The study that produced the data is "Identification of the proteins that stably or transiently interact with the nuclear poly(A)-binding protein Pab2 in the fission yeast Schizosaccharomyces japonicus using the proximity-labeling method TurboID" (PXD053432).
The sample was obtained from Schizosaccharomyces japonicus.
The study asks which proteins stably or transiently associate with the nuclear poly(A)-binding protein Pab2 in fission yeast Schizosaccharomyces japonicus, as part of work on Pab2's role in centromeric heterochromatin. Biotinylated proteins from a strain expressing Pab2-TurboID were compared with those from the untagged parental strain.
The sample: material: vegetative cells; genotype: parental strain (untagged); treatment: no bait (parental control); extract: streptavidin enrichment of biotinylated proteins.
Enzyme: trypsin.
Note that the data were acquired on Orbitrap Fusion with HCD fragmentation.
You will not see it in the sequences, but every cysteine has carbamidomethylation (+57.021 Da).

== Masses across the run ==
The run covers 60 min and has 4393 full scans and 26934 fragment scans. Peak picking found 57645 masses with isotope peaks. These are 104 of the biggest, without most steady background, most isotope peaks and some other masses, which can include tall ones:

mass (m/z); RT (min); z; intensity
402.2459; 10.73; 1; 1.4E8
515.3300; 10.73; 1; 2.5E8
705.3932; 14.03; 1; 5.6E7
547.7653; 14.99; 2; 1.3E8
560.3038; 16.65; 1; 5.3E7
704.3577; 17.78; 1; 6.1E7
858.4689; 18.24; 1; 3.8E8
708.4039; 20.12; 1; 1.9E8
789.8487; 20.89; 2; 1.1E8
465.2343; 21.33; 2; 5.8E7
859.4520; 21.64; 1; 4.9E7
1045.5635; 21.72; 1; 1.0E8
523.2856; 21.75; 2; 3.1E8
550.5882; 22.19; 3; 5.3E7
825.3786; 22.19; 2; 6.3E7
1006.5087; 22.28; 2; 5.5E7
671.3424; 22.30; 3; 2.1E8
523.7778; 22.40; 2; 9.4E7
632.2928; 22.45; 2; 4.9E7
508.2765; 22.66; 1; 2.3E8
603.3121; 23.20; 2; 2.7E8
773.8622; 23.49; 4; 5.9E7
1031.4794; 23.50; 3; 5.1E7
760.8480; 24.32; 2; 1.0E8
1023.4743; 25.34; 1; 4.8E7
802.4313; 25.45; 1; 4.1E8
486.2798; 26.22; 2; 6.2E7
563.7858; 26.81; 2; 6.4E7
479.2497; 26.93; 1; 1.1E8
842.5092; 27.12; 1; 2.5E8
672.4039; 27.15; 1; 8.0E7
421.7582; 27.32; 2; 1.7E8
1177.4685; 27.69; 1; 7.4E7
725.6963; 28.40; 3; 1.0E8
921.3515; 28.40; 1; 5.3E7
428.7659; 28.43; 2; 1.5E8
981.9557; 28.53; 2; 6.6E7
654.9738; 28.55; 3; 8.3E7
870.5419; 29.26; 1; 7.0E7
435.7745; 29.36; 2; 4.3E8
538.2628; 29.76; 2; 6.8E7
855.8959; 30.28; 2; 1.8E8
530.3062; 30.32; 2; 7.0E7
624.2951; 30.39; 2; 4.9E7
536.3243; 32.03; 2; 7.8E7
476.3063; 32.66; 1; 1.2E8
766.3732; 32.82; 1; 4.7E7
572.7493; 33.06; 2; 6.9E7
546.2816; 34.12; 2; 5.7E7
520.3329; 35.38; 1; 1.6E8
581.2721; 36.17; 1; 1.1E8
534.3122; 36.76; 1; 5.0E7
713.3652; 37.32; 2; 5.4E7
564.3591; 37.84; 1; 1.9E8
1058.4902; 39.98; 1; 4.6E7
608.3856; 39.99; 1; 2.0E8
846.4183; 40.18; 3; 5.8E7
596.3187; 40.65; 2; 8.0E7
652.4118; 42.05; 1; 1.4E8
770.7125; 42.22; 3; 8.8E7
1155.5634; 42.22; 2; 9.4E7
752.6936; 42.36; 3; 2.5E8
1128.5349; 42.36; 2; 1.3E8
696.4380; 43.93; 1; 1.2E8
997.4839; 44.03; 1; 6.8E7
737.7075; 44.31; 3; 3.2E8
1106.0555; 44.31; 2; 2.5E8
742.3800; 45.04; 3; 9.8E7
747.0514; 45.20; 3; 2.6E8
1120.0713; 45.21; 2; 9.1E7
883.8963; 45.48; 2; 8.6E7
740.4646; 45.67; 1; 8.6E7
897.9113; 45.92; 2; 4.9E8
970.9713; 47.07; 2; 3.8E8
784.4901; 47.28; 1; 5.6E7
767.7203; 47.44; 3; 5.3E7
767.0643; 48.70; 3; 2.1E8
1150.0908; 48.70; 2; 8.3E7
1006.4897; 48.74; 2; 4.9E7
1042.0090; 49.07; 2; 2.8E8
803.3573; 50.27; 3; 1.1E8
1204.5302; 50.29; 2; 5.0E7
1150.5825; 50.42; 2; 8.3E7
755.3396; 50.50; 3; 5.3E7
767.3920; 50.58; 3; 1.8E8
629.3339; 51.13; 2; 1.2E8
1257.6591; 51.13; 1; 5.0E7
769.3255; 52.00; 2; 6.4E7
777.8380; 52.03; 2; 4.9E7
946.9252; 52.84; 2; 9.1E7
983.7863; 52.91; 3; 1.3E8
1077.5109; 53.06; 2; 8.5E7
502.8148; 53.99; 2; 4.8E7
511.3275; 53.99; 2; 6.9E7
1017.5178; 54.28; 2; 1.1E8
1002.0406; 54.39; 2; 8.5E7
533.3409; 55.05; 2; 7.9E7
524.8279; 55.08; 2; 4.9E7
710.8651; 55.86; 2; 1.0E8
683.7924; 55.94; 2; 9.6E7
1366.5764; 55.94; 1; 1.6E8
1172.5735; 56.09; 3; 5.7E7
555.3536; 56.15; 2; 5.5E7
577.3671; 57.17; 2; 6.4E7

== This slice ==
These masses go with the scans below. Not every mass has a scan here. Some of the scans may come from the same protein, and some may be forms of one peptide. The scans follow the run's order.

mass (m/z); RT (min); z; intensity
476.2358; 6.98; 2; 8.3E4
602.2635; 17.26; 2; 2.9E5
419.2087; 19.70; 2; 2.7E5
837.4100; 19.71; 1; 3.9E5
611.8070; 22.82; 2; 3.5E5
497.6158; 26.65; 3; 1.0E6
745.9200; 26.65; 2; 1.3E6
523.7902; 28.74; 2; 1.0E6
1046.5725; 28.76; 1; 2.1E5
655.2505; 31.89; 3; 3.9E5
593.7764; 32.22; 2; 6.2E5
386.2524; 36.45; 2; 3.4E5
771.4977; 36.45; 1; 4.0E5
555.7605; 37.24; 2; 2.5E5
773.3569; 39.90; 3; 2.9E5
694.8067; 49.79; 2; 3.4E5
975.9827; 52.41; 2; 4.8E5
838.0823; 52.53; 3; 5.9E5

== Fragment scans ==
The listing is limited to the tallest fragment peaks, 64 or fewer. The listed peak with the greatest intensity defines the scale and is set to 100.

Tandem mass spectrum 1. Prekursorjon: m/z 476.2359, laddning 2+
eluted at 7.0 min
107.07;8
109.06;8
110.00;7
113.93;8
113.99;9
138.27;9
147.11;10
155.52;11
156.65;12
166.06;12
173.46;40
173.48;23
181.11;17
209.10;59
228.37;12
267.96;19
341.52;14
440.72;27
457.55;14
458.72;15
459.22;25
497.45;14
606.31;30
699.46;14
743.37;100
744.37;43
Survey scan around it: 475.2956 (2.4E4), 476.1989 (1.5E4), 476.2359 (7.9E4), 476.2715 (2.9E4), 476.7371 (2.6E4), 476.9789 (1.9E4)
Best candidate: AHHESVGSK
Confidence: 75%
Alternatives: something else (25%)
Fragment annotation: 743.37 is y7 | 209.10 is b2 | 606.31 is y6 | 440.72 is y8²⁺ | 181.11 is a2 | 147.11 is y1

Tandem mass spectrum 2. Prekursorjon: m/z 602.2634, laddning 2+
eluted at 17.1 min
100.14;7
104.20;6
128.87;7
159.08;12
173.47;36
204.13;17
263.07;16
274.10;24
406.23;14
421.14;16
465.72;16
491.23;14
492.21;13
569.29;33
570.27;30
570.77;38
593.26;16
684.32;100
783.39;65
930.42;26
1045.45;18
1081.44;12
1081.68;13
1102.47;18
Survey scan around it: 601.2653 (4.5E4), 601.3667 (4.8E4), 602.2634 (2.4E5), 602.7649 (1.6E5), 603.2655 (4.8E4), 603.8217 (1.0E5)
Best candidate: TGDM[+15.9949]VDYTTGK
Confidence: 99%
Fragment annotation: 684.32 is y6 | 783.39 is y7 | 569.29 is y5 | 930.42 is y8 | 274.10 is b3 | 1045.45 is y9 | 1102.47 is y10 | 204.13 is y2 | 421.14 is b4 | 263.07 is int. DM[+15.9949] | 465.72 is y8²⁺ | 593.26 is parent-H2O²⁺ | 406.23 is y4 | 159.08 is b2

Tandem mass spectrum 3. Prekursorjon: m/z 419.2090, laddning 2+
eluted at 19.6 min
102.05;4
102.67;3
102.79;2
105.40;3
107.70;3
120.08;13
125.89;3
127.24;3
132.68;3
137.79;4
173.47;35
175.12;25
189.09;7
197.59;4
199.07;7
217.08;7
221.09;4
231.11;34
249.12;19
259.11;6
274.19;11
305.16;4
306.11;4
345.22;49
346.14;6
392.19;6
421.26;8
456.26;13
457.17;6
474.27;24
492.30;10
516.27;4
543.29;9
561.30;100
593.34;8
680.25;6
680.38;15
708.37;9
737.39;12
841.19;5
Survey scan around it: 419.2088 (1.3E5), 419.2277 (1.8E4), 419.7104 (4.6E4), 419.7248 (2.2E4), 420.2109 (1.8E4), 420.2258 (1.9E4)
Best candidate: EFSEAVR
Confidence: 99%
Fragment annotation: 561.30 is y5 | 345.22 is y3 | 175.12 is y1 | 474.27 is y4 | 249.12 is a2 | 456.26 is y4-H2O | 120.08 is F immonium | 274.19 is y2 | 543.29 is y5-H2O | 708.37 is y6 | 199.07 is int. SE-H2O | 189.09 is int. SE-CO | 217.08 is int. SE | 346.14 is b3-H2O | 259.11 is b2-H2O | 102.05 is a1

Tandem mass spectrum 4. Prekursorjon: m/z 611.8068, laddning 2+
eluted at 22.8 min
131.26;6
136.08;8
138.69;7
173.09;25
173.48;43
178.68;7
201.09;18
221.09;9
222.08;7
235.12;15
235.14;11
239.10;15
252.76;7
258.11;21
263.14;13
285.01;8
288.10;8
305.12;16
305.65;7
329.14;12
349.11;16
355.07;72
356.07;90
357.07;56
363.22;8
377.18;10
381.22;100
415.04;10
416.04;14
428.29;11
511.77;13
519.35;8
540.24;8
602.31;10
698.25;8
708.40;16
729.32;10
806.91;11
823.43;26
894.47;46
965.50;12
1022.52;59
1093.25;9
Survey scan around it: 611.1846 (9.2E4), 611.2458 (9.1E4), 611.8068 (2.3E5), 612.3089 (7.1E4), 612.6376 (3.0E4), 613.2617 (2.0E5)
Best candidate: AEGAADDLVPHK
Confidence: 99%
Fragment annotation: 381.22 is y3 | 1022.52 is y10 | 894.47 is y8 | 823.43 is y7 | 173.09 is a2 | 258.11 is b3 | 201.09 is b2 | 708.40 is y6 | 511.77 is y10²⁺ | 965.50 is y9 | 329.14 is b4

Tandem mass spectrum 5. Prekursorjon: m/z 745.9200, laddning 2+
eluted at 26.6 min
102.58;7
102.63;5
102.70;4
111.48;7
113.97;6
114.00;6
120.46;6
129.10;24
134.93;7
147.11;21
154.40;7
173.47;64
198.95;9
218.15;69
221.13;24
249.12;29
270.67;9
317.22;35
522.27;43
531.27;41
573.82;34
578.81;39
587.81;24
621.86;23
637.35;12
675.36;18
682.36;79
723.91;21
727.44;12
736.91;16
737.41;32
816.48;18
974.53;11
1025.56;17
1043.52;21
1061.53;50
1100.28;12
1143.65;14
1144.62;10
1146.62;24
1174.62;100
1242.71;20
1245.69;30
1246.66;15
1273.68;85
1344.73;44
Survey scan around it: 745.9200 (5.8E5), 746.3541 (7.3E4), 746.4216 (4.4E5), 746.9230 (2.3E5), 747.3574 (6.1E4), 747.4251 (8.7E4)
Best candidate: TFVGNRPTTSIVAK
Confidence: 99%
Fragment annotation: 1174.62 is b11 | 1273.68 is b12 | 218.15 is y2 | 1061.53 is b10 | 1344.73 is b13 | 522.27 is b10-H2O²⁺ | 531.27 is b10²⁺ | 578.81 is b11-H2O²⁺ | 317.22 is y3 | 737.41 is parent-NH3²⁺ | 1245.69 is a12 | 249.12 is b2 | 129.10 is y1-H2O | 1146.62 is a11 | 221.13 is a2 | 587.81 is b11²⁺ | 621.86 is y12²⁺ | 147.11 is y1 | 1043.52 is b10-H2O | 1242.71 is y12 | 816.48 is y8 | 675.36 is b6 | 736.91 is parent-H2O²⁺ | 1143.65 is y11 | 637.35 is b12²⁺

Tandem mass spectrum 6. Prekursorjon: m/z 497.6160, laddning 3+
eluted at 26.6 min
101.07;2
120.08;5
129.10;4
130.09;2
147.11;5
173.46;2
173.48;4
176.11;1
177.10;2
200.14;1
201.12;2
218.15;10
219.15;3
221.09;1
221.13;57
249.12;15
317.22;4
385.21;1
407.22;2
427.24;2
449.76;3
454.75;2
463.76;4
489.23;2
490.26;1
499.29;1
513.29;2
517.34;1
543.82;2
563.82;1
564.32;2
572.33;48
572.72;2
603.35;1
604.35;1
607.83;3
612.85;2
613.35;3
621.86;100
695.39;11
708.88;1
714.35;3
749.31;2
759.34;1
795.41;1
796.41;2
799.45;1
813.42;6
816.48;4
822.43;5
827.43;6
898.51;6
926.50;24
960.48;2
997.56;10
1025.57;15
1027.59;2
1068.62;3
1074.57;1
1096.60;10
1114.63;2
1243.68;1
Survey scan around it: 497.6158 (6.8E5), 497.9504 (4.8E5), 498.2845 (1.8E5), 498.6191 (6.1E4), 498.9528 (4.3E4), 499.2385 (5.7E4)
Same neutral mass as scan 5, at another charge and at about the same time. The peaks in common include scan 5's b2, y1, y2, y3, y8 and y12²⁺.
Best candidate: TFVGNRPTTSIVAK
Confidence: 99%
Fragment annotation: 621.86 is y12²⁺ | 221.13 is a2 | 572.33 is y11²⁺ | 249.12 is b2 | 695.39 is y13²⁺ | 218.15 is y2 | 147.11 is y1 | 120.08 is F immonium | 129.10 is y1-H2O | 317.22 is y3 | 816.48 is y8 | 1068.62 is y10-H2O | 613.35 is y12-NH3²⁺ | 130.09 is y1-NH3 | 543.82 is y10²⁺ | 612.85 is y12-H2O²⁺ | 201.12 is y2-NH3 | 427.24 is int. VGNR | 200.14 is y2-H2O | 799.45 is y8-NH3 | 563.82 is y11-NH3²⁺ | 517.34 is y5

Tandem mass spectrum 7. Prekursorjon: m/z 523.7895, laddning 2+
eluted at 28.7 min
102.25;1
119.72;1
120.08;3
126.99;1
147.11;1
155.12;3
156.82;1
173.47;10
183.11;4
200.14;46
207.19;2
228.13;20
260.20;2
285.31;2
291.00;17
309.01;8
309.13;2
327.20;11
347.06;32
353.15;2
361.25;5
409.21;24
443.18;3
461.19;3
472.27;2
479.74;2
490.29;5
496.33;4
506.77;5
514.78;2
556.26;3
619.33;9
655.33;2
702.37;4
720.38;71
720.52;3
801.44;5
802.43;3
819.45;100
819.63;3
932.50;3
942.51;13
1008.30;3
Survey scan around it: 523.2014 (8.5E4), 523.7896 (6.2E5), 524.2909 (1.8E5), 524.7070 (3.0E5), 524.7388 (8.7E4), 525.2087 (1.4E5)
Best candidate: NLVTEETIK
Confidence: 99%
Fragment annotation: 819.45 is y7 | 720.38 is y6 | 200.14 is a2 | 228.13 is b2 | 327.20 is b3 | 619.33 is y5 | 490.29 is y4 | 361.25 is y3 | 801.44 is y7-H2O | 702.37 is y6-H2O | 461.19 is int. TEET | 514.78 is parent-H2O²⁺ | 472.27 is y4-H2O | 260.20 is y2 | 147.11 is y1

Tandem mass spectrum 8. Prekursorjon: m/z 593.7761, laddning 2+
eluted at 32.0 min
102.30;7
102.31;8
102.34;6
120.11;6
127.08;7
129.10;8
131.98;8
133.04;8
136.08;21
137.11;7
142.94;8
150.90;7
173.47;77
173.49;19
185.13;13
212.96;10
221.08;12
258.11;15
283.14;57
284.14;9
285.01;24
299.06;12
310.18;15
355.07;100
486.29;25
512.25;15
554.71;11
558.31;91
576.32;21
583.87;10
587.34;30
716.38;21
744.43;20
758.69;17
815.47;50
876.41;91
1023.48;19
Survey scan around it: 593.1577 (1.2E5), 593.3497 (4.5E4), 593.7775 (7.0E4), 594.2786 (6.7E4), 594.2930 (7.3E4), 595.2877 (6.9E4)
Best candidate: YFCETPLEK
Confidence: 99%
Fragment annotation: 876.41 is y7 | 283.14 is a2 | 587.34 is y5 | 486.29 is y4 | 716.38 is y6 | 136.08 is Y immonium | 1023.48 is y8 | 512.25 is y8²⁺ | 129.10 is y1-H2O | 133.04 is C(cam) immonium

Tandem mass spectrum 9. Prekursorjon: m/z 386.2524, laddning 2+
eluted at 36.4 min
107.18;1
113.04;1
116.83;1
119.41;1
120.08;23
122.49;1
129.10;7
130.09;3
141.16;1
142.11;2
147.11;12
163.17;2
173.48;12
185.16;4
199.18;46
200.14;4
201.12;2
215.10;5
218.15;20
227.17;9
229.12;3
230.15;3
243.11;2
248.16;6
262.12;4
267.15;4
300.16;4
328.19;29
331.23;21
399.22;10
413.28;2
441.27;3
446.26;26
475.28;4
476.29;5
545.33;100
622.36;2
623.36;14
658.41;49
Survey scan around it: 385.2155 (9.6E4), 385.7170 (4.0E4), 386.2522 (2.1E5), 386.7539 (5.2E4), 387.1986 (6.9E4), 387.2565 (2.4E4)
Best candidate: LLVDLAK
Confidence: 99%
Fragment annotation: 545.33 is y5 | 658.41 is y6 | 199.18 is a2 | 328.19 is int. LVD | 446.26 is y4 | 331.23 is y3 | 218.15 is y2 | 147.11 is y1 | 399.22 is int. VDLA | 227.17 is b2 | 129.10 is y1-H2O | 215.10 is int. VD | 300.16 is int. DLA | 200.14 is y2-H2O | 229.12 is int. DL | 441.27 is b4 | 130.09 is y1-NH3 | 201.12 is y2-NH3

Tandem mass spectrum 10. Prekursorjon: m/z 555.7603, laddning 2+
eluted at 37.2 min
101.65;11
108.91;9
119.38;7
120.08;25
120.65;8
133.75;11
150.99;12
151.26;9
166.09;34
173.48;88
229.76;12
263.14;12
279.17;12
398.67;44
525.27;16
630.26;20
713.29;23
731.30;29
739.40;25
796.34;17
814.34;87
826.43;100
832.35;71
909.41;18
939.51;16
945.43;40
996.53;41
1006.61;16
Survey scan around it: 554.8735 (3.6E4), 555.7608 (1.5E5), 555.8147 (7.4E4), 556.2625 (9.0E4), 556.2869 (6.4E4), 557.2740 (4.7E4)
Best candidate: KCDPETTLF
Confidence: 98%
Fragment annotation: 814.34 is b7-H2O | 832.35 is b7 | 945.43 is b8 | 166.09 is y1 | 731.30 is b6 | 120.08 is F immonium | 713.29 is b6-H2O | 630.26 is b5 | 279.17 is y2

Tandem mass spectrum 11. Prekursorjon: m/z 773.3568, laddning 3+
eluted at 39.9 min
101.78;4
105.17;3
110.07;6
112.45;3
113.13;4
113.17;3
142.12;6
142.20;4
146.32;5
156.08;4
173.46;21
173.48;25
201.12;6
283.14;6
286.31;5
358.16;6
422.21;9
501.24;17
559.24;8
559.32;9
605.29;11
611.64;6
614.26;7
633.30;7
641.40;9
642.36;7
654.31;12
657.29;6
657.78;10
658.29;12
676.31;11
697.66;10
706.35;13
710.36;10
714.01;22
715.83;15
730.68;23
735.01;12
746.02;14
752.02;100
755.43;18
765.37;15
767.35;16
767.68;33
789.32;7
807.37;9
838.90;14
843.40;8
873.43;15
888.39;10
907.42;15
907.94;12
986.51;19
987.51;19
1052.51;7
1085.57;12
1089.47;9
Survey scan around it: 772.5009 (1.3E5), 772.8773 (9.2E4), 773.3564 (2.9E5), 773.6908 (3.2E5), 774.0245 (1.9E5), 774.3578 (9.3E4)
Best candidate: DLEM[+15.9949]HFVSNIDGTHM[+15.9949]AEALR
Confidence: 99%
Fragment annotation: 752.02 is parent-CH4SO³⁺ | 767.68 is parent-NH3³⁺ | 501.24 is y9²⁺ | 767.35 is parent-H2O³⁺ | 907.42 is y16²⁺ | 715.83 is y13²⁺ | 765.37 is y14²⁺ | 838.90 is y15²⁺ | 706.35 is y6 | 735.01 is y19³⁺ | 888.39 is b7 | 559.32 is y5 | 422.21 is y7²⁺ | 1089.47 is b9 | 843.40 is y7 | 789.32 is b6 | 1052.51 is y10-CH4SO | 358.16 is b3 | 201.12 is a2 | 110.07 is H immonium

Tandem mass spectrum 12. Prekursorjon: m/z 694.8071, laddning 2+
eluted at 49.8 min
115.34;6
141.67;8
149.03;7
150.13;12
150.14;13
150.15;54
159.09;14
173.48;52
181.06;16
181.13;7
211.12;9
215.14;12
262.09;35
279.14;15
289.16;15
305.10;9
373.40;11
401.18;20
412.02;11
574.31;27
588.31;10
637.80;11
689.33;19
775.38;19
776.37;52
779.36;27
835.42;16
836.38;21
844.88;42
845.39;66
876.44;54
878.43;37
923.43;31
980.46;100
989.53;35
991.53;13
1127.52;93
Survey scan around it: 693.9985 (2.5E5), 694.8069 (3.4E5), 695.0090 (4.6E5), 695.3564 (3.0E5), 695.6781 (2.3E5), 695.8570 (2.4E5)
Best candidate: NM[+15.9949]FGFSDWVGGR
Confidence: 99%
Fragment annotation: 980.46 is y9 | 1127.52 is y10 | 776.37 is y7 | 262.09 is b2 | 923.43 is y8 | 574.31 is y5 | 401.18 is int. DWV | 689.33 is y6 | 289.16 is y3 | 159.09 is W immonium

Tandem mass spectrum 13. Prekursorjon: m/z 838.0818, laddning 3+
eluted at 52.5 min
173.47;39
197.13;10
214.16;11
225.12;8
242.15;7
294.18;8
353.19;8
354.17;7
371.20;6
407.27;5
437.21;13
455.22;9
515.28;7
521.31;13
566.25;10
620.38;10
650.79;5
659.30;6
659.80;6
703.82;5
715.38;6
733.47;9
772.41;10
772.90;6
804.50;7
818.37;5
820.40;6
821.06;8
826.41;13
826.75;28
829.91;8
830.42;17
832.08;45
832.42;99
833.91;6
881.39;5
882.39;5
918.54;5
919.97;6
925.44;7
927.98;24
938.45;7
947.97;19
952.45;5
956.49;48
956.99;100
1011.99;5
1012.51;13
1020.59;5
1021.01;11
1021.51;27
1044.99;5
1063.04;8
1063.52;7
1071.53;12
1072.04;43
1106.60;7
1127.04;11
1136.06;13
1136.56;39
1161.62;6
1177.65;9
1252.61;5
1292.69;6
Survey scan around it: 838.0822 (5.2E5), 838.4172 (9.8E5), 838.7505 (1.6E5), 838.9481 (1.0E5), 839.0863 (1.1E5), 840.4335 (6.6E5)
Best candidate: QLETEGPVDNHDASTNALVNLFK
Confidence: 99%
Fragment annotation: 956.99 is y18²⁺+i | 832.42 is parent-NH3³⁺ | 956.49 is y18²⁺ | 832.08 is parent-H2O³⁺ | 927.98 is y17²⁺ | 947.97 is y18-NH3²⁺ | 1012.51 is y19-NH3²⁺ | 1136.06 is y21²⁺ | 521.31 is y4 | 1071.53 is y20²⁺ | 214.16 is a2 | 1127.04 is y21-H2O²⁺ | 1021.01 is y19²⁺ | 772.41 is y14²⁺ | 620.38 is y5 | 197.13 is int. PV | 1177.65 is y11 | 733.47 is y6 | 455.22 is b4-NH3 | 829.91 is y15²⁺ | 1063.04 is y20-NH3²⁺ | 294.18 is y2 | 225.12 is b2-NH3 | 353.19 is b3-H2O | 804.50 is y7 | 354.17 is b3-NH3 | 242.15 is b2 | 659.80 is b12-H2O²⁺+i | 1292.69 is y12 | 715.38 is y13²⁺ | 371.20 is b3 | 659.30 is b12-H2O²⁺ | 1044.99 is b20-NH3²⁺ | 1011.99 is y19-H2O²⁺ | 918.54 is y8 | 952.45 is b9-NH3 | 407.27 is y3 | 881.39 is b17-H2O²⁺ | 703.82 is b13²⁺

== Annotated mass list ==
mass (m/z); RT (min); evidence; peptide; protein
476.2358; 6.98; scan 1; AHHESVGSK (uncertain); pgi1, if the peptide is right
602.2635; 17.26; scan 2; TGDM[+15.9949]VDYTTGK; pgi1
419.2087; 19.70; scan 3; EFSEAVR; pgi1
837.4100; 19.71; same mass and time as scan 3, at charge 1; EFSEAVR; pgi1
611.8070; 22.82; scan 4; AEGAADDLVPHK; pgi1
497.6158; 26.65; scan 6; TFVGNRPTTSIVAK; pgi1
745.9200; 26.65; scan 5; TFVGNRPTTSIVAK; pgi1
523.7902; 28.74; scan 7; NLVTEETIK; pgi1
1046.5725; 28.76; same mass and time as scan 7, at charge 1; NLVTEETIK; pgi1
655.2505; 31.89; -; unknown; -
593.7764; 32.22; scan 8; YFCETPLEK; pgi1
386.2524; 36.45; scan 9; LLVDLAK; pgi1
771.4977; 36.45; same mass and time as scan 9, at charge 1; LLVDLAK; pgi1
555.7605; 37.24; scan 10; KCDPETTLF; pgi1
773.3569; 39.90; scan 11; DLEM[+15.9949]HFVSNIDGTHM[+15.9949]AEALR; pgi1
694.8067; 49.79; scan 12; NM[+15.9949]FGFSDWVGGR; pgi1
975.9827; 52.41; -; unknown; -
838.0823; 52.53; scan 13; QLETEGPVDNHDASTNALVNLFK; pgi1

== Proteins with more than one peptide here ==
- Scans 2, 3, 4, 5, 6, 7, 8, 9, 10, 11, 12 and 13: 11 peptides of Glucose-6-phosphate isomerase (pgi1, B6JWR1). These scans cover residues 63-78, 136-142, 183-211, 267-278, 311-319, 372-382, 452-477 and 525-547 of its 550 residues. Scan 1 may belong here too.